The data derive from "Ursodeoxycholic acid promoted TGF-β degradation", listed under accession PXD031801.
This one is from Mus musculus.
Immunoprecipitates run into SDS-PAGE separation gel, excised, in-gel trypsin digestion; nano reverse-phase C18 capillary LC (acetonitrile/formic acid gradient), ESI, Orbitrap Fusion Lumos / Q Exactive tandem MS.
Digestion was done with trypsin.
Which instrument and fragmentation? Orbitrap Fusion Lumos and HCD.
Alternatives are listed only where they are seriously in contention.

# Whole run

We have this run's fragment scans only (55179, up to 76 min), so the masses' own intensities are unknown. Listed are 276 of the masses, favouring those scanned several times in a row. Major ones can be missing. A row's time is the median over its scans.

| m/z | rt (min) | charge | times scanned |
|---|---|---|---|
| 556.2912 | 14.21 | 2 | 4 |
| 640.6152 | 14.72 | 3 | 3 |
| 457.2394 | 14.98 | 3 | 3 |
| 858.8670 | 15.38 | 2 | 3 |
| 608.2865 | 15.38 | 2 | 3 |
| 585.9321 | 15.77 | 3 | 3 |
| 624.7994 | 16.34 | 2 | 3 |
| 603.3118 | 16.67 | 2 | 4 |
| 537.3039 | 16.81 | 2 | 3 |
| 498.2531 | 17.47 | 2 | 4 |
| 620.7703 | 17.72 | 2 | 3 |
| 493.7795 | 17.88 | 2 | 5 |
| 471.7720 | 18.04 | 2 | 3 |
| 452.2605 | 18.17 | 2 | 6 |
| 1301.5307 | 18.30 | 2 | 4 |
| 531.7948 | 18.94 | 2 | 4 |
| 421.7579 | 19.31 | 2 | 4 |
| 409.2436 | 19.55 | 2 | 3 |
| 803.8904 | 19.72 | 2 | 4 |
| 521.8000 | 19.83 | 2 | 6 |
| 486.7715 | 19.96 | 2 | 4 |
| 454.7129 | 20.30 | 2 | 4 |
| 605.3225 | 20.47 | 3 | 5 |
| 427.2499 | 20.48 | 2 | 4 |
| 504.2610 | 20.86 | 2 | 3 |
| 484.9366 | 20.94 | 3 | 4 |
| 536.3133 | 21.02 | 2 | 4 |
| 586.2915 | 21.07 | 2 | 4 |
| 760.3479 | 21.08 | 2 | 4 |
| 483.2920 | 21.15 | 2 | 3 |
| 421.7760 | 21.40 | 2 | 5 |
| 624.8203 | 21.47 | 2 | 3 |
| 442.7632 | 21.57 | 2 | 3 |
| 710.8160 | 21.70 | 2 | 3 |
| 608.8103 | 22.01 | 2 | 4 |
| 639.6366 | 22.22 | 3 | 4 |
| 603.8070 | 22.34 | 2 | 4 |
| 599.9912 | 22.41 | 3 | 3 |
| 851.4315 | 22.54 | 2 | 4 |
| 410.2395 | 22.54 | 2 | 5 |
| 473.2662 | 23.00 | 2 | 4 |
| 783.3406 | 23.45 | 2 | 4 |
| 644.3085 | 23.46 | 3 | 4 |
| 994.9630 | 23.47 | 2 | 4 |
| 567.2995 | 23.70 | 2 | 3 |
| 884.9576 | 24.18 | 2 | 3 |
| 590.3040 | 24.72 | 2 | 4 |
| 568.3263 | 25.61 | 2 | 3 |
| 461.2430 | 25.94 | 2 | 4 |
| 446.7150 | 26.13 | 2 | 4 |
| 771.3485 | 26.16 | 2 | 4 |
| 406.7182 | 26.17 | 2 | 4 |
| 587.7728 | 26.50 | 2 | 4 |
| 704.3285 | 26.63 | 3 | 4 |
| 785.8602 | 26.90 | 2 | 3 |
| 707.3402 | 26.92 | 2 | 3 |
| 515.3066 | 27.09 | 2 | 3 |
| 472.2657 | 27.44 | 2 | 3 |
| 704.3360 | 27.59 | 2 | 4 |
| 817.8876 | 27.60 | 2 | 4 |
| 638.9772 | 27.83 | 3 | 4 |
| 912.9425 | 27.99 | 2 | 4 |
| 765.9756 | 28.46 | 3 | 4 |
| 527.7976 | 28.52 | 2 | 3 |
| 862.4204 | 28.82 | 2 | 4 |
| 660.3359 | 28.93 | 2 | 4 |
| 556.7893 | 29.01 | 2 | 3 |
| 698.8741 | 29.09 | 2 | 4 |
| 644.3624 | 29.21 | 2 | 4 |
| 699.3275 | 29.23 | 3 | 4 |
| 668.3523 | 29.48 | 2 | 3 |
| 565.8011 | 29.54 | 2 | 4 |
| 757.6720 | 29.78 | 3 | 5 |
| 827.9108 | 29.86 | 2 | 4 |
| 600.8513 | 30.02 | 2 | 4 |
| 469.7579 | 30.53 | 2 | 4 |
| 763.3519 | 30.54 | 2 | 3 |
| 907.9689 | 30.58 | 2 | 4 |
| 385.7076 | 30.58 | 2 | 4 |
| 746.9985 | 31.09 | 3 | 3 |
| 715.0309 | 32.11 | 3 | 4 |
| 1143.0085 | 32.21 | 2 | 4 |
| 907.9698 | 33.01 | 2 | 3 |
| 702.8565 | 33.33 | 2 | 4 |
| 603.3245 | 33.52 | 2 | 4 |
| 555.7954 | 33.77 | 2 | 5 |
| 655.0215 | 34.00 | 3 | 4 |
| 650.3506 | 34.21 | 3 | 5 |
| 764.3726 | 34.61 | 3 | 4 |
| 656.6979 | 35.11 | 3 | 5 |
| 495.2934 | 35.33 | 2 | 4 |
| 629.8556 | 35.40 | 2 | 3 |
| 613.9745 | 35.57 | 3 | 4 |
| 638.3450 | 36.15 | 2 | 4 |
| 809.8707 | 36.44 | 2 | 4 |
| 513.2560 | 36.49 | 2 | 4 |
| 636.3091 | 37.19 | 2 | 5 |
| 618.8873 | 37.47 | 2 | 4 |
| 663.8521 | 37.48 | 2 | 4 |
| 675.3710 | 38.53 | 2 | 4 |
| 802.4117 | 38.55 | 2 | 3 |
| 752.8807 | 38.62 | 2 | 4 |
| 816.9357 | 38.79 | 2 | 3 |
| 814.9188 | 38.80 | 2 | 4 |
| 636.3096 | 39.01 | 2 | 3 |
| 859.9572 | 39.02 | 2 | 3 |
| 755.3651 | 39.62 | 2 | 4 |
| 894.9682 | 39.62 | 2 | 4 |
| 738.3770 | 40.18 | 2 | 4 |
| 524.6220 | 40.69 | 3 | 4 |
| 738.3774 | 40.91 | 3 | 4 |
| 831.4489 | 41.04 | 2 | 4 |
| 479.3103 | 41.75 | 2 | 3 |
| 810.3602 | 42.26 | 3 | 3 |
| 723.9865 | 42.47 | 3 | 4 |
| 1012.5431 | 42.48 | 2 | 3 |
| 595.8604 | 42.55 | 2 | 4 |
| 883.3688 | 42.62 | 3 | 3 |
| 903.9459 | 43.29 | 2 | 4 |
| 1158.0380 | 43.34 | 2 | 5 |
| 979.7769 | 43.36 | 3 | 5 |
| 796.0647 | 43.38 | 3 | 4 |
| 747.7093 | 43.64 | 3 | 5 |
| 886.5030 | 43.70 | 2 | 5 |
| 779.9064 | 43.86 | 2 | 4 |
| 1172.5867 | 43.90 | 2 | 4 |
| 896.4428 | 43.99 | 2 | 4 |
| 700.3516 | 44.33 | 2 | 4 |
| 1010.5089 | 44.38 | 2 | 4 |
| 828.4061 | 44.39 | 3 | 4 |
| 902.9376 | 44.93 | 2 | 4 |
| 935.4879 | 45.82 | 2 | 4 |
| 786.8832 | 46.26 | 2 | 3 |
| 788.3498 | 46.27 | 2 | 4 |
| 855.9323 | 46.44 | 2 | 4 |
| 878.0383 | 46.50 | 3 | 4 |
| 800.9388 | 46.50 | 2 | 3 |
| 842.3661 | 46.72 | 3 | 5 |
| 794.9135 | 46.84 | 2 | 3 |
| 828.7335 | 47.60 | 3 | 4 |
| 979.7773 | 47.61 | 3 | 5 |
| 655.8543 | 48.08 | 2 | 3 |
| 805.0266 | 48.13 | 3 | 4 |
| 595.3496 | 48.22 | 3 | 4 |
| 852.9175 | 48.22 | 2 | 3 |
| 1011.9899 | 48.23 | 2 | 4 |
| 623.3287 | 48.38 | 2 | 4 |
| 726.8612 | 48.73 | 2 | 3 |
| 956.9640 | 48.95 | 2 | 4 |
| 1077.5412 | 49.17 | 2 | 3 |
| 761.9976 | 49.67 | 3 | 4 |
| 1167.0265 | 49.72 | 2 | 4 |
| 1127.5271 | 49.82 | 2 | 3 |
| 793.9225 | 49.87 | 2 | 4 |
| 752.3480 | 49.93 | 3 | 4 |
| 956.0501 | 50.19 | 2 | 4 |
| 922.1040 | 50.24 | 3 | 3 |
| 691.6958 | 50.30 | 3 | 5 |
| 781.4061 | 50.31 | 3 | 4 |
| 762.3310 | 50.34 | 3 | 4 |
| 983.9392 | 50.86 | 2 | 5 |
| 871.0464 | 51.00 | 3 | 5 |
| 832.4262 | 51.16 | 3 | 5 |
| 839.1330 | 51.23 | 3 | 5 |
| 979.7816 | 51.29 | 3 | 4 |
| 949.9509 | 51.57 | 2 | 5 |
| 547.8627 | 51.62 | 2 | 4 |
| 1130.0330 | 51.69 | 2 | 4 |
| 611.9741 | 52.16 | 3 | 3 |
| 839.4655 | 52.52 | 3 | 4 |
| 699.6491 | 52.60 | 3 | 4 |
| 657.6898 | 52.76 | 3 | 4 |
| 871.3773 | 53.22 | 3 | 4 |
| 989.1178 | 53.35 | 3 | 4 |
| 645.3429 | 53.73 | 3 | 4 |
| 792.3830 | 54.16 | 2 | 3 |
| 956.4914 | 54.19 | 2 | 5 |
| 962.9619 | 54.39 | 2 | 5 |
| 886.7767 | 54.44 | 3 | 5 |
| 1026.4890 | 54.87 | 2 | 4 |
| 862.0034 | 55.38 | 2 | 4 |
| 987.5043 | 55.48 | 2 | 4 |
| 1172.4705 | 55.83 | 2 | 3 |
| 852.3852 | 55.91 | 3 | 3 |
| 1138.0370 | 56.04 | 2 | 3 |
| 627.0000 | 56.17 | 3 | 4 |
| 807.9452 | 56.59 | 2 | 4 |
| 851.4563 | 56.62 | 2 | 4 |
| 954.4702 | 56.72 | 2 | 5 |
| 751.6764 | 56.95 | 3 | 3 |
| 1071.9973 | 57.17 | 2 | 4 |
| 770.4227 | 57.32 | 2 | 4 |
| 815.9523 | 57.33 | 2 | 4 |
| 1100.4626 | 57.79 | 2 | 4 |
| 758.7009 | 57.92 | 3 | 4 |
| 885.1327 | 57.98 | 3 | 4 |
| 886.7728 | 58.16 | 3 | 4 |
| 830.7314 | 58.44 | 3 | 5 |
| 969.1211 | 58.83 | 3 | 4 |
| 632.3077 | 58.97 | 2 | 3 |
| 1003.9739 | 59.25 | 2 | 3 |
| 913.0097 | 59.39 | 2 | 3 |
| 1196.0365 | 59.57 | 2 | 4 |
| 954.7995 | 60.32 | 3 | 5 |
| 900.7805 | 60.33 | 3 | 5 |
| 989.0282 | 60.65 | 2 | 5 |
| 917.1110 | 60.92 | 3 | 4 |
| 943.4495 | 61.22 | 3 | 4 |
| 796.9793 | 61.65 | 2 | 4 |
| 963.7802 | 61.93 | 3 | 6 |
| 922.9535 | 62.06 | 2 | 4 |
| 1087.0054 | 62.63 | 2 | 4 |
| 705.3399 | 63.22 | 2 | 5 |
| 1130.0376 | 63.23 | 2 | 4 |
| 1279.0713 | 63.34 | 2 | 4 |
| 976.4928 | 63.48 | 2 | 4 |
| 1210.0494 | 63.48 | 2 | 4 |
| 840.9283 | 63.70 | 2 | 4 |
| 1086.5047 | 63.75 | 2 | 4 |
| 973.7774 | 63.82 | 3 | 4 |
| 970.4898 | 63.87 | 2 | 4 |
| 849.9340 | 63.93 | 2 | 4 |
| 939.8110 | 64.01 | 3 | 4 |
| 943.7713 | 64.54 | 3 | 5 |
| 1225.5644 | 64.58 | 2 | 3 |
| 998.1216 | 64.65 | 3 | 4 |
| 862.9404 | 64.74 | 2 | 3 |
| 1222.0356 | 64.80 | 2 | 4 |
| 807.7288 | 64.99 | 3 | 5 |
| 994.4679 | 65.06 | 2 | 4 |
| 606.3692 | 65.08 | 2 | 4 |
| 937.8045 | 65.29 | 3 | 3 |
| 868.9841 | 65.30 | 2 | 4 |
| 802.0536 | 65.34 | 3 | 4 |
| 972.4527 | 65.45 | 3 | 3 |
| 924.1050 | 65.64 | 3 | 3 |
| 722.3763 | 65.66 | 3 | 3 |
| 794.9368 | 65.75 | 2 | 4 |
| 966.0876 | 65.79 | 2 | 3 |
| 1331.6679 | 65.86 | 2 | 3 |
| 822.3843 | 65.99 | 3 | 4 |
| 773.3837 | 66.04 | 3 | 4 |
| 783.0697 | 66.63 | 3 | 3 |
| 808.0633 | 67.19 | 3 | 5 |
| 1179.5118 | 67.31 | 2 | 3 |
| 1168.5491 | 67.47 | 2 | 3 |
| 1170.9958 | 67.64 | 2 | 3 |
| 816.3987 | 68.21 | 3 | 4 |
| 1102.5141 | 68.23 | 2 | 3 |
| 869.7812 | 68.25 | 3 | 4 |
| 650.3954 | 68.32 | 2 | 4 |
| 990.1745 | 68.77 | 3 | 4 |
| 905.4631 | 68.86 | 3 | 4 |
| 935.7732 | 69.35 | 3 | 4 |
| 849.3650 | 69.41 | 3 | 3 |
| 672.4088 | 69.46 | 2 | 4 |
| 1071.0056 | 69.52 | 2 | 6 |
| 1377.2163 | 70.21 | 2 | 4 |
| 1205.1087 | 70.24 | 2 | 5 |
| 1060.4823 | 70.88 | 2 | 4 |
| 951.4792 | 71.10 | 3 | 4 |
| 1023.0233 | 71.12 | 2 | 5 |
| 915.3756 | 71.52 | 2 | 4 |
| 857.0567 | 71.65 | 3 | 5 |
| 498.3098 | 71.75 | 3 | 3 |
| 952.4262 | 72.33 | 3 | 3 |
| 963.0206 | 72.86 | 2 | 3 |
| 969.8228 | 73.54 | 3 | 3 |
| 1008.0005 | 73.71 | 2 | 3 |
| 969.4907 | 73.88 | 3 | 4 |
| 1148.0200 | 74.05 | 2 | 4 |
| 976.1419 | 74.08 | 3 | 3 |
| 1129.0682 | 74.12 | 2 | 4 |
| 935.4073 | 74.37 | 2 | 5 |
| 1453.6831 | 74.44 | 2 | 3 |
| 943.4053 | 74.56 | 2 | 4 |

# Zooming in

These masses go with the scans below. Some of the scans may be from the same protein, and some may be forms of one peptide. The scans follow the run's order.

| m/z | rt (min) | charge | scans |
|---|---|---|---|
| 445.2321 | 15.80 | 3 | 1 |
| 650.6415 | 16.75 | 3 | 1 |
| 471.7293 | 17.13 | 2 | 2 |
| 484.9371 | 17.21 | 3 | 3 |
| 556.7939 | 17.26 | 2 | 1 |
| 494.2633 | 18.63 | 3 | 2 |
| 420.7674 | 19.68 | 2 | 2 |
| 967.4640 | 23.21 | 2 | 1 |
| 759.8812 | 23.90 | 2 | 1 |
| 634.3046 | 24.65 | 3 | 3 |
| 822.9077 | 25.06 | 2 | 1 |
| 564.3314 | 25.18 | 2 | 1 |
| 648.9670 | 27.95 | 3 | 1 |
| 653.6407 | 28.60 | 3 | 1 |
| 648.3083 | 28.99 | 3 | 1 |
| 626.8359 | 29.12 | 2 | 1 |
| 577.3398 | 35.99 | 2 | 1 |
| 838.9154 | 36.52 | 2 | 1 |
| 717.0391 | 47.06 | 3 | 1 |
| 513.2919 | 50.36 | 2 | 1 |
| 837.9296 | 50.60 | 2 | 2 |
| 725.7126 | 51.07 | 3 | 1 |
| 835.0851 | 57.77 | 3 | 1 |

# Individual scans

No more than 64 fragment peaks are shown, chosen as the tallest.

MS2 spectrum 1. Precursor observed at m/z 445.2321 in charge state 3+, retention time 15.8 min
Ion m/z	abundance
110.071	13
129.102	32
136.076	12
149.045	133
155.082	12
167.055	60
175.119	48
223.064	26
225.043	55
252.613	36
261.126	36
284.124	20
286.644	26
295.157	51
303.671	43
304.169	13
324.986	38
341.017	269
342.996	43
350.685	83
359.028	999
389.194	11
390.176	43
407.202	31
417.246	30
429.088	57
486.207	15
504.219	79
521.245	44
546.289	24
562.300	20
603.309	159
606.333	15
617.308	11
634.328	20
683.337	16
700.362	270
First choice: [Delta:H(2)C(2)]-KDHNIPGELER (likely, 70%)
Protein: Myosin-10 (Myh10, Q61879), if the peptide is right
Fragment annotation:
| m/z | ion |
|---|---|
| 110.071 | immonium H |
| 175.119 | y1 |
| 252.613 | b4-NH3++ |
| 261.126 | b4++ |
| 284.124 | internal-PGE |
| 350.685 | y6++ |
| 389.194 | b3-H2O |
| 390.176 | b3-NH3 |
| 407.202 | b3 |
| 417.246 | y3 |
| 504.219 | b4-NH3 |
| 521.245 | b4 |
| 546.289 | y4 |
| 603.309 | y5 |
| 606.333 | a5 |
| 617.308 | b5-NH3 |
| 634.328 | b5 |
| 683.337 | y6-NH3 |
| 700.362 | y6 |

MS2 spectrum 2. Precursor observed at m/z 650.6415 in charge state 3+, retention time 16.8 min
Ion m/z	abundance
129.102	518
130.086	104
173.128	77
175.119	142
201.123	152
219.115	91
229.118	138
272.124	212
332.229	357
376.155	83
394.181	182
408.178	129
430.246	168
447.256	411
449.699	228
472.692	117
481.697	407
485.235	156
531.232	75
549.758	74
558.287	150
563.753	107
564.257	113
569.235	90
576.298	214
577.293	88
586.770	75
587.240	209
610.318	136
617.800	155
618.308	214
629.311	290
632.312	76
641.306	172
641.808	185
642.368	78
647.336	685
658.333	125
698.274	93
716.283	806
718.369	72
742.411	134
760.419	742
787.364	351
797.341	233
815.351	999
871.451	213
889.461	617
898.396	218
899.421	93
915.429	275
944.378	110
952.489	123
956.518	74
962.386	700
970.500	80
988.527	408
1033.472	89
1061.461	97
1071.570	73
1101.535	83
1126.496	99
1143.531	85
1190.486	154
First choice: EERGDEVM[Oxidation]VELAEN[Deamidated]GKK (near certain, 98%)
Protein: Myosin-10 (Myh10, Q61879)
Fragment annotation:
| m/z | ion |
|---|---|
| 129.102 | y1-H2O |
| 130.086 | y1-NH3 |
| 201.123 | internal-EV-CO |
| 229.118 | internal-EV |
| 332.229 | y3 |
| 376.155 | internal-EVM[Oxidation] |
| 408.178 | b7++ |
| 447.256 | y4 |
| 472.692 | b8-H2O++ |
| 481.697 | b8++ |
| 531.232 | b9++ |
| 558.287 | y5-H2O |
| 569.235 | b5-H2O |
| 576.298 | y5 |
| 587.240 | b5 |
| 629.311 | precursor-CH4SO+++ |
| 647.336 | y6 |
| 698.274 | b6-H2O |
| 716.283 | b6 |
| 742.411 | y7-H2O |
| 760.419 | y7 |
| 797.341 | b7-H2O |
| 815.351 | b7 |
| 871.451 | y8-H2O |
| 889.461 | y8 |
| 944.378 | b8-H2O |
| 962.386 | b8 |
| 988.527 | y9 |
| 1061.461 | b9 |
| 1071.570 | y10-CH4SO |
| 1126.496 | b10-CH4SO |
| 1190.486 | b10 |

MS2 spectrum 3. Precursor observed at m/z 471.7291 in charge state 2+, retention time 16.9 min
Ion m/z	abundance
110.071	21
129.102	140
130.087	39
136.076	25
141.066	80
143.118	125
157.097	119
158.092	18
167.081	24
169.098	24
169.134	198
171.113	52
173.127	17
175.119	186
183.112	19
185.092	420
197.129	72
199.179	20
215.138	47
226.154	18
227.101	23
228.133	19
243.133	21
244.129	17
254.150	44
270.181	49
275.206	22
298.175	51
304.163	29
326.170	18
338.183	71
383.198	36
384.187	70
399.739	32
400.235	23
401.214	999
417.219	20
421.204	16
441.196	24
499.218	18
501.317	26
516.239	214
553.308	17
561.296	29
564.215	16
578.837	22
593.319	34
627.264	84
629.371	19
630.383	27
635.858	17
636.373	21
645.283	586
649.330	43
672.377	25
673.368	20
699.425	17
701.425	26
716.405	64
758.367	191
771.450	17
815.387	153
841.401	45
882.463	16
First choice: [Delta:H(2)C(2)]-TGLEDPER (likely, 80%)
Protein: Myosin-10 (Myh10, Q61879), if the peptide is right
Fragment annotation:
| m/z | ion |
|---|---|
| 143.118 | internal-GL-CO |
| 157.097 | a2 |
| 158.092 | y1-NH3 |
| 167.081 | b2-H2O |
| 171.113 | internal-GL |
| 175.119 | y1 |
| 185.092 | b2 |
| 215.138 | internal-LE-CO |
| 227.101 | internal-PE |
| 243.133 | internal-LE |
| 270.181 | a3 |
| 298.175 | b3 |
| 304.163 | y2 |
| 384.187 | y3-NH3 |
| 401.214 | y3 |
| 499.218 | y4-NH3 |
| 516.239 | y4 |
| 645.283 | y5 |
| 758.367 | y6 |
| 815.387 | y7 |

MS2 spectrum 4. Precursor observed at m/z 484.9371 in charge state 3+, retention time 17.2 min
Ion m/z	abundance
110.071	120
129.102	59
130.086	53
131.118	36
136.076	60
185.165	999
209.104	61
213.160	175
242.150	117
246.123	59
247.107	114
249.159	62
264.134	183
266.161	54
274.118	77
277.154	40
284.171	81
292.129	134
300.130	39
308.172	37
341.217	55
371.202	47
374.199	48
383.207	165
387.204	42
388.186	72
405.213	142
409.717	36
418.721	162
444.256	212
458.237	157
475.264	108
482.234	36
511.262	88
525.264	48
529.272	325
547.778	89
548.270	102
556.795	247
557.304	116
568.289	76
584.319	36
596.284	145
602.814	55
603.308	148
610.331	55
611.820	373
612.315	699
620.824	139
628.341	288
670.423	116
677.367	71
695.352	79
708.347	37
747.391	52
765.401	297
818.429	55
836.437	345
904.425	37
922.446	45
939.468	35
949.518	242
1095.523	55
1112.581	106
First choice: VIQYLAHVASSHK (near certain, 99%)
Protein: Myosin-10 (Myh10, Q61879) (or a close relative)
Fragment annotation:
| m/z | ion |
|---|---|
| 110.071 | immonium H |
| 129.102 | y1-H2O |
| 130.086 | y1-NH3 |
| 136.076 | immonium Y |
| 185.165 | a2 |
| 209.104 | internal-AH |
| 213.160 | b2 |
| 242.150 | internal-IQ |
| 249.159 | internal-YL-CO |
| 264.134 | internal-QY-CO |
| 266.161 | y2-H2O |
| 277.154 | internal-YL |
| 284.171 | y2 |
| 292.129 | internal-QY |
| 308.172 | internal-AHV |
| 341.217 | b3 |
| 371.202 | y3 |
| 374.199 | y7-H2O++ |
| 383.207 | y7++ |
| 405.213 | internal-IQY |
| 409.717 | y8-H2O++ |
| 418.721 | y8++ |
| 458.237 | y4 |
| 475.264 | y9++ |
| 511.262 | y5-H2O |
| 529.272 | y5 |
| 556.795 | y10++ |
| 610.331 | y6-H2O |
| 611.820 | y11-H2O++ |
| 612.315 | y11-NH3++ |
| 620.824 | y11++ |
| 628.341 | y6 |
| 677.367 | y12++ |
| 747.391 | y7-H2O |
| 765.401 | y7 |
| 818.429 | y8-H2O |
| 836.437 | y8 |
| 949.518 | y9 |
| 1112.581 | y10 |

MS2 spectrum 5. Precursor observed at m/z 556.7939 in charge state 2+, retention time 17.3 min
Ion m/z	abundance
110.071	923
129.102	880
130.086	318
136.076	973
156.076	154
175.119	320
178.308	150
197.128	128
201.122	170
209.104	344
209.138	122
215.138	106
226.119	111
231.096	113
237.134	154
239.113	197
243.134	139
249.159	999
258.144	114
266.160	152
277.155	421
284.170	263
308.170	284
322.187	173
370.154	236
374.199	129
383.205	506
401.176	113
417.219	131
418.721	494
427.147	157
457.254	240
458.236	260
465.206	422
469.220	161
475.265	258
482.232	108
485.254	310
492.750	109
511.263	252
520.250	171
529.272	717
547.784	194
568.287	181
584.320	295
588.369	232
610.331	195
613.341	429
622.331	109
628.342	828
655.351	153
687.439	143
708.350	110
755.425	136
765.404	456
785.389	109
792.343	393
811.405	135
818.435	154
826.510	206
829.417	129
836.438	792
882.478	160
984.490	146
Against scan 4, this peptide measures about 340.22 Da lighter. Shared peaks include scan 4's y4, y5, y6, y7, y7++, y8, y8++ and y9++.
First choice: YLAHVASSHK (near certain, 99%)
Protein: Myosin-10 (Myh10, Q61879) (or a close relative)
Fragment annotation:
| m/z | ion |
|---|---|
| 110.071 | immonium H |
| 129.102 | y1-H2O |
| 130.086 | y1-NH3 |
| 136.076 | immonium Y |
| 209.104 | internal-AH |
| 209.138 | internal-HV-CO |
| 237.134 | internal-HV |
| 249.159 | a2 |
| 258.144 | internal-VAS |
| 266.160 | y2-H2O |
| 277.155 | b2 |
| 284.170 | y2 |
| 308.170 | internal-AHV |
| 322.187 | internal-LAH |
| 374.199 | y7-H2O++ |
| 383.205 | y7++ |
| 418.721 | y8++ |
| 457.254 | a4 |
| 458.236 | y4 |
| 475.265 | y9++ |
| 485.254 | b4 |
| 511.263 | y5-H2O |
| 529.272 | y5 |
| 547.784 | precursor-H2O++ |
| 584.320 | b5 |
| 610.331 | y6-H2O |
| 628.342 | y6 |
| 655.351 | b6 |
| 765.404 | y7 |
| 811.405 | b8-H2O |
| 818.435 | y8-H2O |
| 829.417 | b8 |
| 836.438 | y8 |

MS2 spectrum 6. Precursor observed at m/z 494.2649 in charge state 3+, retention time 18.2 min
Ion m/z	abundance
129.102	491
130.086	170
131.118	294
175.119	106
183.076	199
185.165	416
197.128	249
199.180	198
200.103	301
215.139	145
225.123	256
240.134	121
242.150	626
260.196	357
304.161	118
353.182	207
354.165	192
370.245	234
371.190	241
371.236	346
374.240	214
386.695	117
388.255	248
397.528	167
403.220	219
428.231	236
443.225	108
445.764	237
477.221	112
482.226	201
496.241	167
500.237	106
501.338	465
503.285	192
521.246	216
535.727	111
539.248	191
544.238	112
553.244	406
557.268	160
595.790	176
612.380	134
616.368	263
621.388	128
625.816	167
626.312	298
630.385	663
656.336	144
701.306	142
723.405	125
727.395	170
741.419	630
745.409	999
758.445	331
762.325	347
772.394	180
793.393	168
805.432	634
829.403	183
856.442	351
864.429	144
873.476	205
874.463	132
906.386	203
First choice: VIQYLAHVASS[Formyl]HK (long shot, 20%); else VIQYLAHVAS[Formyl]SHK (long shot, 15%); else AQQLDVQFYQLK (long shot, 10%)
Protein: Myosin-10 (Myh10, Q61879) (or a close relative), if the peptide is right
Fragment annotation, assuming the first:
| m/z | ion |
|---|---|
| 129.102 | y1-H2O |
| 130.086 | y1-NH3 |
| 185.165 | a2 |
| 200.103 | y3++ |
| 557.268 | y5 |
| 625.816 | y11-H2O++ |
| 626.312 | y11-NH3++ |
| 656.336 | y6 |
| 793.393 | y7 |
| 864.429 | y8 |

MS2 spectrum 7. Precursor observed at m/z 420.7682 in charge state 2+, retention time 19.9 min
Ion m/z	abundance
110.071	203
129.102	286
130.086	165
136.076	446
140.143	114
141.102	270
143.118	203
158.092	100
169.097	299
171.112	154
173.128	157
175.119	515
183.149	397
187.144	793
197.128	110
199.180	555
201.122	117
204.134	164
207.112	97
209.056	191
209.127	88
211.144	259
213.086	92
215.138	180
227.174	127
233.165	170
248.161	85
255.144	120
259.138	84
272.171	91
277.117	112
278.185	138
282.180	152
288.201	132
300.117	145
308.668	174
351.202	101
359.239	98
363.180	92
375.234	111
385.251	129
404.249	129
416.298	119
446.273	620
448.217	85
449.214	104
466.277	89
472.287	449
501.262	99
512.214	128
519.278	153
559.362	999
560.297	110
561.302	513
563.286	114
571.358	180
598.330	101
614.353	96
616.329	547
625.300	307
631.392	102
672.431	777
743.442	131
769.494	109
First choice: APIIAVTR (near certain, 99%)
Fragment annotation:
| m/z | ion |
|---|---|
| 141.102 | a2 |
| 158.092 | y1-NH3 |
| 169.097 | b2 |
| 175.119 | y1 |
| 259.138 | y2-NH3 |
| 282.180 | b3 |
| 375.234 | y3 |
| 385.251 | y7++ |
| 446.273 | y4 |
| 559.362 | y5 |
| 672.431 | y6 |
| 769.494 | y7 |

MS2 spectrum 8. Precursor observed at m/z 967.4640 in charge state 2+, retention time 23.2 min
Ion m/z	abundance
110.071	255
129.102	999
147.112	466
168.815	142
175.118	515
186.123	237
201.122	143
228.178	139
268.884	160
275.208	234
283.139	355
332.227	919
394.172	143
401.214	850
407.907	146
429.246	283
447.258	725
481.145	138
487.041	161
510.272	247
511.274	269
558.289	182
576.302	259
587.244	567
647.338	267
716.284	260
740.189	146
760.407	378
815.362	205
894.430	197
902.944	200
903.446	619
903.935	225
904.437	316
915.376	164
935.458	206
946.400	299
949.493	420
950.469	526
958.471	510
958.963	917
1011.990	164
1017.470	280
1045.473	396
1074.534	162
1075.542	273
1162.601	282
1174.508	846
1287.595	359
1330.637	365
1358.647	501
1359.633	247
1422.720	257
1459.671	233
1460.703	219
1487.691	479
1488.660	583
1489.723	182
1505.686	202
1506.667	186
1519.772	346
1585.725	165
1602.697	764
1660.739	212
Compared with scan 2, the neutral mass is about 15.99 Da lighter. Recurring here: scan 2's b5, b6, b7, y3, y4, y5 and y6. Moved by the same mass: scan 2's b8 to 946.400, b9 to 1045.473, b10 to 1174.508.
First choice: EERGDEVMVELAEN[Deamidated]GKK (near certain, 99%)
Protein: Myosin-10 (Myh10, Q61879)
Fragment annotation:
| m/z | ion |
|---|---|
| 129.102 | y1-H2O |
| 147.112 | y1 |
| 186.123 | internal-GK |
| 275.208 | y2 |
| 332.227 | y3 |
| 429.246 | y4-H2O |
| 447.258 | y4 |
| 558.289 | y5-H2O |
| 576.302 | y5 |
| 587.244 | b5 |
| 647.338 | y6 |
| 716.284 | b6 |
| 815.362 | b7 |
| 894.430 | y16-NH3++ |
| 902.944 | y16++ |
| 946.400 | b8 |
| 958.471 | precursor-H2O++ |
| 958.963 | precursor-NH3++ |
| 1017.470 | a9 |
| 1045.473 | b9 |
| 1174.508 | b10 |
| 1287.595 | b11 |
| 1330.637 | y12-NH3 |
| 1358.647 | b12 |
| 1459.671 | a13 |
| 1487.691 | b13 |
| 1602.697 | b14 |

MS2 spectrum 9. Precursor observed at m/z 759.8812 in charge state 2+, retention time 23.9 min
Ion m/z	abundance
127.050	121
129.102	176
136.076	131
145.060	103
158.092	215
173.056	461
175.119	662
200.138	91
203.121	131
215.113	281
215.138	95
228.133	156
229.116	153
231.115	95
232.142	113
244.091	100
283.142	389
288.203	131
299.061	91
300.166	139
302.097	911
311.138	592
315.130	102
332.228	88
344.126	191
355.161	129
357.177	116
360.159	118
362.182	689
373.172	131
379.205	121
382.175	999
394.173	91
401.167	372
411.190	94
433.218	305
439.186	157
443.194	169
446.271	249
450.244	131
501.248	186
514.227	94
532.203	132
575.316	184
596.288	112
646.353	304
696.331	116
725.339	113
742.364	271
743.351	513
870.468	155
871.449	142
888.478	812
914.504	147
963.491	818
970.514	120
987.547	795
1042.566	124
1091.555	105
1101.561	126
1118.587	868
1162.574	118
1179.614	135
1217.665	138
First choice: GDEVMVELAENGKK (very likely, 90%)
Protein: Myosin-10 (Myh10, Q61879)
Fragment annotation:
| m/z | ion |
|---|---|
| 129.102 | y1-H2O |
| 145.060 | a2 |
| 173.056 | b2 |
| 300.166 | internal-NGK |
| 302.097 | b3 |
| 315.130 | internal-AEN |
| 332.228 | y3 |
| 360.159 | internal-EVM |
| 373.172 | a4 |
| 401.167 | b4 |
| 446.271 | y4 |
| 532.203 | b5 |
| 575.316 | y5 |
| 646.353 | y6 |
| 870.468 | y8-H2O |
| 871.449 | y8-NH3 |
| 888.478 | y8 |
| 970.514 | y9-NH3 |
| 987.547 | y9 |
| 1101.561 | y10-NH3 |
| 1118.587 | y10 |
| 1217.665 | y11 |

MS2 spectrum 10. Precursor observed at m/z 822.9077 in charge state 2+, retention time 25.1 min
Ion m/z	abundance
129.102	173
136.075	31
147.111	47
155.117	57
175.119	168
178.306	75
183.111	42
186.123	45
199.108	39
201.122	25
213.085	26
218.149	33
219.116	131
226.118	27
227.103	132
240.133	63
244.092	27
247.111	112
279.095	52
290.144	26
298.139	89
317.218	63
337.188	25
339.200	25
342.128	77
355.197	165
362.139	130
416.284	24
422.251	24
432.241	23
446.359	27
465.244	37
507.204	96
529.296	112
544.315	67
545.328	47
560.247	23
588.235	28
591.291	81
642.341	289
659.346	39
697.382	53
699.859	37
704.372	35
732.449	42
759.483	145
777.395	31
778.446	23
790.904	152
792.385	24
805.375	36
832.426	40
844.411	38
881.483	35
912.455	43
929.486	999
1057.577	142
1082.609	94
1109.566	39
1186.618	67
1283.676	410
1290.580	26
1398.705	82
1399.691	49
First choice: M[Oxidation]VDPEKPQLGMIDR (near certain, 99%)
Fragment annotation:
| m/z | ion |
|---|---|
| 175.119 | y1 |
| 183.111 | b2-CH4SO |
| 199.108 | internal-PE-CO |
| 213.085 | internal-DP |
| 219.116 | a2 |
| 226.118 | internal-PQ |
| 227.103 | internal-PE |
| 247.111 | b2 |
| 290.144 | y2 |
| 298.139 | b3-CH4SO |
| 337.188 | internal-PEK-H2O |
| 339.200 | internal-PQL |
| 342.128 | internal-DPE |
| 355.197 | internal-PEK |
| 362.139 | b3 |
| 465.244 | y8++ |
| 529.296 | y9++ |
| 588.235 | b5 |
| 591.291 | y5 |
| 642.341 | y11++ |
| 699.859 | y12++ |
| 704.372 | y6 |
| 790.904 | precursor-CH4SO++ |
| 832.426 | y7 |
| 912.455 | y8-NH3 |
| 929.486 | y8 |
| 1057.577 | y9 |
| 1186.618 | y10 |
| 1283.676 | y11 |
| 1398.705 | y12 |

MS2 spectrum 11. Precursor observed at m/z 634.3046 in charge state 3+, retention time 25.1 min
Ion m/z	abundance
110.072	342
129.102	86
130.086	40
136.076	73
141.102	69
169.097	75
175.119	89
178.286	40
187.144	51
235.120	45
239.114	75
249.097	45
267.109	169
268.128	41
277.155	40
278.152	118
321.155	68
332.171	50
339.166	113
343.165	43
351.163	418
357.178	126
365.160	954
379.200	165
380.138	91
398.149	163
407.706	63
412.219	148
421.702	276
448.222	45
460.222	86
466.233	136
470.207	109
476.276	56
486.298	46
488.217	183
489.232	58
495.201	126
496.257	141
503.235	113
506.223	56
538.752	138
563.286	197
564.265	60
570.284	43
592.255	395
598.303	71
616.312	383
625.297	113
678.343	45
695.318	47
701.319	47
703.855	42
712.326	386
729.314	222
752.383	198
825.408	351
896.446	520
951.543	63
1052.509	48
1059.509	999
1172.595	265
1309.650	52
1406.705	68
First choice: HEMPPHIYAISESAYR (near certain, 99%)
Protein: Myosin-10 (Myh10, Q61879)
Fragment annotation:
| m/z | ion |
|---|---|
| 110.072 | immonium H |
| 136.076 | immonium Y |
| 175.119 | y1 |
| 235.120 | internal-PH |
| 239.114 | a2 |
| 249.097 | b2-H2O |
| 267.109 | b2 |
| 277.155 | internal-IY |
| 321.155 | y2-NH3 |
| 332.171 | internal-PPH |
| 365.160 | b6++ |
| 380.138 | b3-H2O |
| 398.149 | b3 |
| 421.702 | b7++ |
| 495.201 | b4 |
| 503.235 | b8++ |
| 538.752 | b9++ |
| 592.255 | b5 |
| 625.297 | y5 |
| 701.319 | a6 |
| 703.855 | y12++ |
| 712.326 | y6 |
| 729.314 | b6 |
| 752.383 | y13++ |
| 825.408 | y7 |
| 896.446 | y8 |
| 1059.509 | y9 |
| 1172.595 | y10 |
| 1309.650 | y11 |
| 1406.705 | y12 |

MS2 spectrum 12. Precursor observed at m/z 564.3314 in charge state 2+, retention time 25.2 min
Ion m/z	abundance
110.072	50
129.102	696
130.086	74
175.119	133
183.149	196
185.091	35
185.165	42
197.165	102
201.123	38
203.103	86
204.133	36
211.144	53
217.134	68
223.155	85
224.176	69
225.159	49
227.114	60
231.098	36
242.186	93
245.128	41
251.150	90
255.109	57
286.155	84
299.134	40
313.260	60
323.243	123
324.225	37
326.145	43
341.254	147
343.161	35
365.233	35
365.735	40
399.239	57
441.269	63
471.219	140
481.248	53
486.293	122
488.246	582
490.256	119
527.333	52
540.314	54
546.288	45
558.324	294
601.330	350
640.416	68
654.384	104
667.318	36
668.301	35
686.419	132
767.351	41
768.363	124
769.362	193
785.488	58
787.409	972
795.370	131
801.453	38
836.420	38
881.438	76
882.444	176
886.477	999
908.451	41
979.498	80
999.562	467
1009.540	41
First choice: KLVWIPSER (near certain, 99%)
Protein: Myosin-10 (Myh10, Q61879)
Fragment annotation:
| m/z | ion |
|---|---|
| 175.119 | y1 |
| 183.149 | internal-IP-CO |
| 185.091 | internal-PS |
| 211.144 | internal-IP |
| 224.176 | b2-H2O |
| 225.159 | b2-NH3 |
| 242.186 | b2 |
| 286.155 | internal-VW |
| 313.260 | a3 |
| 323.243 | b3-H2O |
| 324.225 | b3-NH3 |
| 341.254 | b3 |
| 399.239 | internal-LVW |
| 471.219 | y4-NH3 |
| 488.246 | y4 |
| 527.333 | b4 |
| 601.330 | y5 |
| 640.416 | b5 |
| 787.409 | y6 |
| 886.477 | y7 |
| 999.562 | y8 |

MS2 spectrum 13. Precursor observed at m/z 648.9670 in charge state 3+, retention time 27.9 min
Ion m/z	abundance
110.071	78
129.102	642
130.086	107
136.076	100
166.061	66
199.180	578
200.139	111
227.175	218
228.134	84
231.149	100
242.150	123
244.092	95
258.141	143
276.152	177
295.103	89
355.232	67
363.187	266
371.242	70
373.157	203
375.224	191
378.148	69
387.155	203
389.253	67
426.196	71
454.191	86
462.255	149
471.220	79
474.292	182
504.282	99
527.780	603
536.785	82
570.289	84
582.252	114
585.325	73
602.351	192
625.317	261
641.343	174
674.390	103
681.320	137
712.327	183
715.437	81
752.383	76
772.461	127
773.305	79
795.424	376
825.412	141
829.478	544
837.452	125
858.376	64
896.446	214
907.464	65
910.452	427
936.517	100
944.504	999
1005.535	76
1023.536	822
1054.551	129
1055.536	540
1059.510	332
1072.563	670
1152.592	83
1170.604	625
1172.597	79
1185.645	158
First choice: [Formyl]-HEM[Oxidation]PPHIYAISESAYR (long shot, 35%)
Protein: Myosin-10 (Myh10, Q61879), if the peptide is right
Fragment annotation:
| m/z | ion |
|---|---|
| 110.071 | immonium H |
| 136.076 | immonium Y |
| 166.061 | b1 |
| 295.103 | b2 |
| 378.148 | b6-H2O++ |
| 387.155 | b6++ |
| 712.327 | y6 |
| 752.383 | y13++ |
| 773.305 | b6 |
| 825.412 | y7 |
| 896.446 | y8 |
| 1059.510 | y9 |
| 1172.597 | y10 |

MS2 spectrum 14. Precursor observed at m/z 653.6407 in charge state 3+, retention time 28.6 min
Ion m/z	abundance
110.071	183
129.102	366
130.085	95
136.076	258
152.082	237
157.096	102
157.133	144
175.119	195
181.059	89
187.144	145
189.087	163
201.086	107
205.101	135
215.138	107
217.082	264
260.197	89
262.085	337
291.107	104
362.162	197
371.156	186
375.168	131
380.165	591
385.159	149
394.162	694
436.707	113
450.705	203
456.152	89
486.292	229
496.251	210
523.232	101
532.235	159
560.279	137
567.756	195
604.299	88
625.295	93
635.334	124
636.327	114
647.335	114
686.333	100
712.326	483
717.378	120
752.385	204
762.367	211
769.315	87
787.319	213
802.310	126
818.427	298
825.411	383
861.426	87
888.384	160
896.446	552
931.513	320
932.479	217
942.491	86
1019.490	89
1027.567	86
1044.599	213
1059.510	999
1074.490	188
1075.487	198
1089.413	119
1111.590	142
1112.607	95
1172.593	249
Against scan 11, the neutral mass is about 58.01 Da heavier. The peaks in common include that scan's y1, y5, y6, y7, y8, y9, y10 and y13++. Shifted by that mass, divided by the ion's charge: that scan's b3 to 456.152, b6 to 787.319, b6++ to 394.162, b7++ to 450.705, b8++ to 532.235.
First choice: [Acetyl]-HEM[Oxidation]PPHIYAISESAYR (likely, 80%)
Protein: Myosin-10 (Myh10, Q61879), if the peptide is right
Fragment annotation:
| m/z | ion |
|---|---|
| 110.071 | immonium H |
| 136.076 | immonium Y |
| 152.082 | a1 |
| 175.119 | y1 |
| 189.087 | internal-SE-CO |
| 217.082 | internal-SE |
| 291.107 | b2-H2O |
| 385.159 | b6-H2O++ |
| 394.162 | b6++ |
| 450.705 | b7++ |
| 456.152 | b3 |
| 496.251 | y4 |
| 523.232 | b8-H2O++ |
| 532.235 | b8++ |
| 567.756 | b9++ |
| 625.295 | y5 |
| 712.326 | y6 |
| 752.385 | y13++ |
| 769.315 | b6-H2O |
| 787.319 | b6 |
| 825.411 | y7 |
| 896.446 | y8 |
| 1059.510 | y9 |
| 1172.593 | y10 |

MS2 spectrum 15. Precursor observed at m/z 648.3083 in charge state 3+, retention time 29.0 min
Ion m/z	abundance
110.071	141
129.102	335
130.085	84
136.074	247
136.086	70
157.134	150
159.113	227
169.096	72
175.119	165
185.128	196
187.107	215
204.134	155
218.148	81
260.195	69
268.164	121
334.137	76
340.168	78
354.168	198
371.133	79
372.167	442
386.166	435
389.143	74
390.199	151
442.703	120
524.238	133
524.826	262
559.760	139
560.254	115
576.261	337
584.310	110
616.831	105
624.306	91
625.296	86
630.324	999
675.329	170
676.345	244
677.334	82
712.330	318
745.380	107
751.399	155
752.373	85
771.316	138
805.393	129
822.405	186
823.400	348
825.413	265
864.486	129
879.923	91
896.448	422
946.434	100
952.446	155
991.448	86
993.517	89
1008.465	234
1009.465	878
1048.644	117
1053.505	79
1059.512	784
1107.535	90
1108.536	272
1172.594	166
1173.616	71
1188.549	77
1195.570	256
Against scan 11, this peptide measures about 42.01 Da heavier. Shared peaks include that scan's y1, y5, y6, y7, y8, y9, y10 and y13++. Moved by the same mass, divided by the ion's charge: that scan's b6 to 771.316, b6++ to 386.166, b7++ to 442.703, b8++ to 524.238, b9++ to 559.760.
First choice: [Delta:H(2)C(2)]-HEM[Oxidation]PPHIYAISESAYR (likely, 75%)
Protein: Myosin-10 (Myh10, Q61879), if the peptide is right
Fragment annotation:
| m/z | ion |
|---|---|
| 110.071 | immonium H |
| 136.074 | immonium Y |
| 136.086 | a1 |
| 175.119 | y1 |
| 386.166 | b6++ |
| 442.703 | b7++ |
| 524.238 | b8++ |
| 559.760 | b9++ |
| 625.296 | y5 |
| 712.330 | y6 |
| 752.373 | y13++ |
| 771.316 | b6 |
| 825.413 | y7 |
| 896.448 | y8 |
| 1059.512 | y9 |
| 1172.594 | y10 |

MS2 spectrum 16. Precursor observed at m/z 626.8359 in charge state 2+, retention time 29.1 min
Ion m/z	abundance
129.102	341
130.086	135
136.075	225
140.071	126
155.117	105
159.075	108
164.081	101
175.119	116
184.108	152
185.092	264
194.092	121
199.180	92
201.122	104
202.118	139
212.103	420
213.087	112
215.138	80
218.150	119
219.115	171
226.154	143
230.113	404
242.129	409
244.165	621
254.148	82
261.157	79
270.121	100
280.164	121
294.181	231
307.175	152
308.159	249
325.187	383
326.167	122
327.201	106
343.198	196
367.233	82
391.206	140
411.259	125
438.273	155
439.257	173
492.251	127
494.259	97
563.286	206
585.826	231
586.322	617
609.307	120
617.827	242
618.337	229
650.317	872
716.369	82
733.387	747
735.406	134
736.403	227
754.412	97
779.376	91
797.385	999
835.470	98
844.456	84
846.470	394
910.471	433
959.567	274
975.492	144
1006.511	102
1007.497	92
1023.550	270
First choice: QTLLFSATM[Oxidation]PK (near certain, 99%)
Protein: Probable ATP-dependent RNA helicase DDX41 (Ddx41, Q91VN6)
Fragment annotation:
| m/z | ion |
|---|---|
| 129.102 | y1-H2O |
| 130.086 | y1-NH3 |
| 159.075 | internal-SA |
| 202.118 | a2 |
| 212.103 | b2-H2O |
| 213.087 | b2-NH3 |
| 215.138 | internal-TL |
| 226.154 | y2-H2O |
| 230.113 | b2 |
| 244.165 | y2 |
| 325.187 | b3-H2O |
| 326.167 | b3-NH3 |
| 327.201 | y3-CH4SO |
| 343.198 | b3 |
| 391.206 | y3 |
| 438.273 | b4-H2O |
| 439.257 | b4-NH3 |
| 492.251 | y4 |
| 563.286 | y5 |
| 586.322 | b5-NH3 |
| 617.827 | precursor-H2O++ |
| 650.317 | y6 |
| 733.387 | y7-CH4SO |
| 779.376 | y7-H2O |
| 797.385 | y7 |
| 844.456 | b8-H2O |
| 846.470 | y8-CH4SO |
| 910.471 | y8 |
| 1023.550 | y9 |

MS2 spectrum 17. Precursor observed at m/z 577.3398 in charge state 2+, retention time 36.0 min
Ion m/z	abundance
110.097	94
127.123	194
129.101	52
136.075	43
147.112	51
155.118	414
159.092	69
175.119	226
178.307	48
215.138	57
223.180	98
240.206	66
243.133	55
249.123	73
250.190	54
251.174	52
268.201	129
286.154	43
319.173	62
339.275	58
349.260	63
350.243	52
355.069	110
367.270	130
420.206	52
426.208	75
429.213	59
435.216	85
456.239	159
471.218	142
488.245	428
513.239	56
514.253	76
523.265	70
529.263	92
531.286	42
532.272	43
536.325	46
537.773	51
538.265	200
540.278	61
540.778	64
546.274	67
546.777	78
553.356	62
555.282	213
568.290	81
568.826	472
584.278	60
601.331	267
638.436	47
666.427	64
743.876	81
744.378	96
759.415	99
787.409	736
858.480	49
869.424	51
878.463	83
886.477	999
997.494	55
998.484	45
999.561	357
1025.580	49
Compared with scan 12, the neutral mass is about 26.02 Da heavier. The peaks in common include that scan's y1, y4, y5, y6, y7 and y8. Moved by the same mass: that scan's b2 to 268.201, b3 to 367.270, b5 to 666.427.
First choice: [Delta:H(2)C(2)]-KLVWIPSER (very likely, 90%)
Protein: Myosin-10 (Myh10, Q61879)
Fragment annotation:
| m/z | ion |
|---|---|
| 127.123 | a1 |
| 155.118 | b1 |
| 159.092 | immonium W |
| 175.119 | y1 |
| 240.206 | a2 |
| 250.190 | b2-H2O |
| 251.174 | b2-NH3 |
| 268.201 | b2 |
| 286.154 | y2-H2O |
| 339.275 | a3 |
| 349.260 | b3-H2O |
| 350.243 | b3-NH3 |
| 367.270 | b3 |
| 471.218 | y4-NH3 |
| 488.245 | y4 |
| 536.325 | b4-NH3 |
| 568.826 | precursor-NH3++ |
| 601.331 | y5 |
| 638.436 | a5 |
| 666.427 | b5 |
| 787.409 | y6 |
| 886.477 | y7 |
| 999.561 | y8 |

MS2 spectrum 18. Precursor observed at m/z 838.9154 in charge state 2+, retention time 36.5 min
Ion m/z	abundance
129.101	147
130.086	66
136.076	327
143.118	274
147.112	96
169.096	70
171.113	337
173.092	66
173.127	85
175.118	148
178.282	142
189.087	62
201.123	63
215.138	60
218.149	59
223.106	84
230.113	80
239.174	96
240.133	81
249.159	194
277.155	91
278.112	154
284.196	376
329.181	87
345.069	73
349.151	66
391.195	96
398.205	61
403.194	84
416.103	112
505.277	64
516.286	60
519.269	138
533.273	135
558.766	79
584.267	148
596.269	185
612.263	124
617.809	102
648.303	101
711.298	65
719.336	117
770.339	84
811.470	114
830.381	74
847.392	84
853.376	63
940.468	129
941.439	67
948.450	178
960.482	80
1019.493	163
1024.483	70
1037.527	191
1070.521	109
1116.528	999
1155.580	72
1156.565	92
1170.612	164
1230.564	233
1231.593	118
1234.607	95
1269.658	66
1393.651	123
First choice: AVIYNPATQADWT[Formyl]AK (very likely, 90%)
Protein: Myosin-10 (Myh10, Q61879)
Fragment annotation:
| m/z | ion |
|---|---|
| 129.101 | y1-H2O |
| 130.086 | y1-NH3 |
| 136.076 | immonium Y |
| 143.118 | a2 |
| 147.112 | y1 |
| 169.096 | internal-PA |
| 171.113 | b2 |
| 173.092 | internal-AT |
| 201.123 | y2-NH3 |
| 218.149 | y2 |
| 230.113 | internal-TQ |
| 249.159 | internal-IY-CO |
| 277.155 | internal-IY |
| 278.112 | internal-YN |
| 284.196 | b3 |
| 329.181 | y3-H2O |
| 391.195 | internal-IYN |
| 398.205 | internal-PATQ |
| 533.273 | y4 |
| 558.766 | y10++ |
| 584.267 | internal-PATQAD |
| 648.303 | y5 |
| 719.336 | y6 |
| 830.381 | y7-NH3 |
| 847.392 | y7 |
| 948.450 | y8 |
| 1019.493 | y9 |
| 1116.528 | y10 |
| 1230.564 | y11 |
| 1393.651 | y12 |

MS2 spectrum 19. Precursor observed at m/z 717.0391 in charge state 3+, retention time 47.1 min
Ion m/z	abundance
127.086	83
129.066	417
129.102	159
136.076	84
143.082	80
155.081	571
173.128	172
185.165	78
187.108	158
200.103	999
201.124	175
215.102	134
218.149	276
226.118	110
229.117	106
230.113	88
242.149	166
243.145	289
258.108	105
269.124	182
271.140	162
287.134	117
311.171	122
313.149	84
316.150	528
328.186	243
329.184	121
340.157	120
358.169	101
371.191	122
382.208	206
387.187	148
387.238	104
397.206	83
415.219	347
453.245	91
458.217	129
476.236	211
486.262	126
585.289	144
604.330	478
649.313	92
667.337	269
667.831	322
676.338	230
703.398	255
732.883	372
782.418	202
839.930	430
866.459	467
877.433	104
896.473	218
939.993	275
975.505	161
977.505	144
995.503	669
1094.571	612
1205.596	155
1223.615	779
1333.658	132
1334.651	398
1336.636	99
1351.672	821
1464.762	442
First choice: AGAASLDVIQEVEYVKEEAK (near certain, 99%)
Protein: Probable ATP-dependent RNA helicase DDX41 (Ddx41, Q91VN6)
Fragment annotation:
| m/z | ion |
|---|---|
| 129.066 | b2 |
| 129.102 | y1-H2O |
| 136.076 | immonium Y |
| 143.082 | internal-AA |
| 187.108 | internal-DV-CO |
| 200.103 | b3 |
| 201.124 | y2-NH3 |
| 215.102 | internal-DV |
| 218.149 | y2 |
| 229.117 | internal-LD |
| 230.113 | internal-AAS |
| 242.149 | internal-IQ |
| 243.145 | a4 |
| 258.108 | internal-QE |
| 271.140 | b4 |
| 287.134 | internal-GAAS |
| 316.150 | internal-SLD |
| 328.186 | internal-LDV |
| 329.184 | y3-H2O |
| 340.157 | b5-H2O |
| 358.169 | b5 |
| 371.191 | internal-IQE |
| 387.187 | internal-KEE |
| 415.219 | internal-SLDV |
| 453.245 | b6-H2O |
| 476.236 | y4 |
| 604.330 | y5 |
| 667.337 | b8-H2O |
| 667.831 | y11-NH3++ |
| 676.338 | y11++ |
| 703.398 | y6 |
| 732.883 | y12++ |
| 782.418 | y13++ |
| 839.930 | y14++ |
| 866.459 | y7 |
| 896.473 | y15++ |
| 939.993 | y16++ |
| 975.505 | y17++ |
| 995.503 | y8 |
| 1094.571 | y9 |
| 1205.596 | y10-H2O |
| 1223.615 | y10 |
| 1333.658 | y11-H2O |
| 1334.651 | y11-NH3 |
| 1351.672 | y11 |
| 1464.762 | y12 |

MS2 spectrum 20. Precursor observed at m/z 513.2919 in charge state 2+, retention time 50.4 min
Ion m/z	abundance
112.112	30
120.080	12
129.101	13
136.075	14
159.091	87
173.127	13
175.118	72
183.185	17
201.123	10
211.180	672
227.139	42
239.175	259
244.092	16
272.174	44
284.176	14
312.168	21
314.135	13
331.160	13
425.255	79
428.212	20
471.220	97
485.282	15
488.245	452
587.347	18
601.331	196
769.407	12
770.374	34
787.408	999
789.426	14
Against scan 17, the neutral mass is about 128.10 Da lighter. Shared peaks include scan 17's y1, y4, y5 and y6. Shifted by that mass: scan 17's b3 to 239.175 (b2 here).
First choice: [Delta:H(2)C(2)]-LVWIPSER (very likely, 85%)
Protein: Myosin-10 (Myh10, Q61879)
Fragment annotation:
| m/z | ion |
|---|---|
| 112.112 | a1 |
| 159.091 | immonium W |
| 175.118 | y1 |
| 211.180 | a2 |
| 239.175 | b2 |
| 314.135 | internal-PSE |
| 425.255 | b3 |
| 471.220 | y4-NH3 |
| 488.245 | y4 |
| 601.331 | y5 |
| 787.408 | y6 |

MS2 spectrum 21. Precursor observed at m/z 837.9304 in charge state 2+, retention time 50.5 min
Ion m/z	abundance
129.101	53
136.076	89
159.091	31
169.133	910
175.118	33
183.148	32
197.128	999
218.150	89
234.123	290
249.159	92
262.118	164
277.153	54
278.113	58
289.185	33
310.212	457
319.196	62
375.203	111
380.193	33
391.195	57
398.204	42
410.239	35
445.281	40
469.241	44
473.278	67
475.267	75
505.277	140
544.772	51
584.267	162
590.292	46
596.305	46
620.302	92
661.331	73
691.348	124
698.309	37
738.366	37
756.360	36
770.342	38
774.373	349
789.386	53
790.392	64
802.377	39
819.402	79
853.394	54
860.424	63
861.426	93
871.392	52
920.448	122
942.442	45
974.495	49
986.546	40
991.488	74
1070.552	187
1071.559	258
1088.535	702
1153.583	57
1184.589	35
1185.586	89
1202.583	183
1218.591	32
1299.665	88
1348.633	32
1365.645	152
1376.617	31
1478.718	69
First choice: [Delta:H(2)C(2)]-AVIYNPATQADWTAK (very likely, 85%)
Protein: Myosin-10 (Myh10, Q61879)
Fragment annotation:
| m/z | ion |
|---|---|
| 129.101 | y1-H2O |
| 136.076 | immonium Y |
| 159.091 | immonium W |
| 169.133 | a2 |
| 197.128 | b2 |
| 218.150 | y2 |
| 249.159 | internal-IY-CO |
| 277.153 | internal-IY |
| 278.113 | internal-YN |
| 310.212 | b3 |
| 319.196 | y3 |
| 391.195 | internal-IYN |
| 398.204 | internal-PATQ |
| 445.281 | a4 |
| 469.241 | internal-PATQA |
| 473.278 | b4 |
| 505.277 | y4 |
| 544.772 | y10++ |
| 584.267 | internal-PATQAD |
| 620.302 | y5 |
| 691.348 | y6 |
| 802.377 | y7-NH3 |
| 819.402 | y7 |
| 920.448 | y8 |
| 991.488 | y9 |
| 1088.535 | y10 |
| 1202.583 | y11 |
| 1348.633 | y12-NH3 |
| 1365.645 | y12 |
| 1478.718 | y13 |

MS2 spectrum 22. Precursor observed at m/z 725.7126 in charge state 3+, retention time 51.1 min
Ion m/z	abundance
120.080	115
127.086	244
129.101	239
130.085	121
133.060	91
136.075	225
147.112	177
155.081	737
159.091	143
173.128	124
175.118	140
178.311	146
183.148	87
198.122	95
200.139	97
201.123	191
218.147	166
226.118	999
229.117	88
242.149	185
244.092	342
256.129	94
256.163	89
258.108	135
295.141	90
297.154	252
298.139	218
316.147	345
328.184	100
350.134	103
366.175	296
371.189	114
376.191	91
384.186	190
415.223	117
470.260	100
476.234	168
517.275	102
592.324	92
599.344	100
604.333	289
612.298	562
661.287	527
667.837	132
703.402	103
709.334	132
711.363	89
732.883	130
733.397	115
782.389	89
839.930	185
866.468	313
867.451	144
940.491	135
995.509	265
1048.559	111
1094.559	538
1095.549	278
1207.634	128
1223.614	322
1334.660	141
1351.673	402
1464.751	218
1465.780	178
Relative to scan 19, the neutral mass is about 26.02 Da heavier. Shared peaks include that scan's y7, y8, y9, y10, y11, y12, y12++ and y14++. Moved by the same mass: that scan's b2 to 155.081, b3 to 226.118, b4 to 297.154, b5 to 384.186.
First choice: [Delta:H(2)C(2)]-AGAASLDVIQEVEYVKEEAK (very likely, 90%)
Protein: Probable ATP-dependent RNA helicase DDX41 (Ddx41, Q91VN6)
Fragment annotation:
| m/z | ion |
|---|---|
| 127.086 | a2 |
| 129.101 | y1-H2O |
| 130.085 | y1-NH3 |
| 136.075 | immonium Y |
| 147.112 | y1 |
| 155.081 | b2 |
| 198.122 | a3 |
| 200.139 | y2-H2O |
| 201.123 | y2-NH3 |
| 218.147 | y2 |
| 226.118 | b3 |
| 229.117 | internal-LD |
| 242.149 | internal-IQ |
| 258.108 | internal-QE |
| 297.154 | b4 |
| 298.139 | internal-SLD-H2O |
| 316.147 | internal-SLD |
| 328.184 | internal-LDV |
| 366.175 | b5-H2O |
| 371.189 | internal-IQE |
| 384.186 | b5 |
| 470.260 | internal-VIQE |
| 476.234 | y4 |
| 604.333 | y5 |
| 612.298 | b7 |
| 667.837 | y11-NH3++ |
| 703.402 | y6 |
| 711.363 | b8 |
| 732.883 | y12++ |
| 839.930 | y14++ |
| 866.468 | y7 |
| 995.509 | y8 |
| 1094.559 | y9 |
| 1223.614 | y10 |
| 1334.660 | y11-NH3 |
| 1351.673 | y11 |
| 1464.751 | y12 |

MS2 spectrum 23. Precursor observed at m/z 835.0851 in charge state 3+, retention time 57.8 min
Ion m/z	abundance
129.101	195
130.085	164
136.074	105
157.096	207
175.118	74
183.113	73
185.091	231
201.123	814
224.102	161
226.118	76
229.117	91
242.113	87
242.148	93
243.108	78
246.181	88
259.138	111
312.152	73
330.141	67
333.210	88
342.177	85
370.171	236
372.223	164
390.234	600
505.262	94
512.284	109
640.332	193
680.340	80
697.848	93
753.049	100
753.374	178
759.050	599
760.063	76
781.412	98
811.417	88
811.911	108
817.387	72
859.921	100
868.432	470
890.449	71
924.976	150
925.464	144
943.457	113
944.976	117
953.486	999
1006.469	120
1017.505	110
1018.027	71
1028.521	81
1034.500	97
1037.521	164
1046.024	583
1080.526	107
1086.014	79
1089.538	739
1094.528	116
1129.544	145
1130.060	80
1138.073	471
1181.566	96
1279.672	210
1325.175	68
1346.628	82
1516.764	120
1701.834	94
First choice: QLQPGMGVANLDNLRDYLDGSVK (very likely, 90%)
Protein: Large T antigen (L factor type I (LF1), Q04187)
Fragment annotation:
| m/z | ion |
|---|---|
| 129.101 | y1-H2O |
| 130.085 | y1-NH3 |
| 136.074 | immonium Y |
| 242.148 | b2 |
| 246.181 | y2 |
| 333.210 | y3 |
| 342.177 | internal-GVAN |
| 372.223 | y4-H2O |
| 390.234 | y4 |
| 505.262 | y5 |
| 640.332 | y11++ |
| 697.848 | y12++ |
| 781.412 | y7 |
| 811.417 | b8 |
| 924.976 | y17++ |
| 943.457 | b17++ |
| 1086.014 | b20++ |
| 1129.544 | b21++ |
| 1279.672 | y11 |

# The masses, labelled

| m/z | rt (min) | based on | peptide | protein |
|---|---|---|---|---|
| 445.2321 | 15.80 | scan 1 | [Delta:H(2)C(2)]-KDHNIPGELER (uncertain) | Myh10, if the peptide is right |
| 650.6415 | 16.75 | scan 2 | EERGDEVM[Oxidation]VELAEN[Deamidated]GKK | Myh10 |
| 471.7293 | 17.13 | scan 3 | [Delta:H(2)C(2)]-TGLEDPER (uncertain) | Myh10, if the peptide is right |
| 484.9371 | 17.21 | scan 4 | VIQYLAHVASSHK | Myh10 (or a close relative) |
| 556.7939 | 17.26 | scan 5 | YLAHVASSHK | Myh10 (or a close relative) |
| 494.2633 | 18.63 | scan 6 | VIQYLAHVASS[Formyl]HK (only a guess) | Myh10 (or a close relative), if the peptide is right |
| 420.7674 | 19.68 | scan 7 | APIIAVTR | - |
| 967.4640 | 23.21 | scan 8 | EERGDEVMVELAEN[Deamidated]GKK | Myh10 |
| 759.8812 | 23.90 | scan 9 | GDEVMVELAENGKK | Myh10 |
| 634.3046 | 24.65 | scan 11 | HEMPPHIYAISESAYR | Myh10 |
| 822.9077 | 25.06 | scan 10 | M[Oxidation]VDPEKPQLGMIDR | - |
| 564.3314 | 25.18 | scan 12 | KLVWIPSER | Myh10 |
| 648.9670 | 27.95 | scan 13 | [Formyl]-HEM[Oxidation]PPHIYAISESAYR (only a guess) | Myh10, if the peptide is right |
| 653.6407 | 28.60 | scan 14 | [Acetyl]-HEM[Oxidation]PPHIYAISESAYR (uncertain) | Myh10, if the peptide is right |
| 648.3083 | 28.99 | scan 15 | [Delta:H(2)C(2)]-HEM[Oxidation]PPHIYAISESAYR (uncertain) | Myh10, if the peptide is right |
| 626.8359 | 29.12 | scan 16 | QTLLFSATM[Oxidation]PK | Ddx41 |
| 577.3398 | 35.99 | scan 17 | [Delta:H(2)C(2)]-KLVWIPSER | Myh10 |
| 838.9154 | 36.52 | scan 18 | AVIYNPATQADWT[Formyl]AK | Myh10 |
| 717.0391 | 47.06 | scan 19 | AGAASLDVIQEVEYVKEEAK | Ddx41 |
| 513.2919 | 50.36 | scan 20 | [Delta:H(2)C(2)]-LVWIPSER | Myh10 |
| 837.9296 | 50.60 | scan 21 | [Delta:H(2)C(2)]-AVIYNPATQADWTAK | Myh10 |
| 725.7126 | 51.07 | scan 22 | [Delta:H(2)C(2)]-AGAASLDVIQEVEYVKEEAK | Ddx41 |
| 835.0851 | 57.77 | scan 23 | QLQPGMGVANLDNLRDYLDGSVK | L factor type I (LF1) |

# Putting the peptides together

- Scans 2, 4, 5, 8, 9, 11, 12, 17, 18, 20 and 21: 8 peptides of Myosin-10 (Myh10, Q61879). These scans cover residues 19-42, 52-68, 148-163 and 191-203 of its 1976 residues. 2 of the peptides could also come from a close relative. Scans 1, 3, 6, 13, 14 and 15 may belong here too.
- Scans 16, 19 and 22: 2 peptides of Probable ATP-dependent RNA helicase DDX41 (Ddx41, Q91VN6). These scans cover residues 370-380 and 401-420 of its 622 residues.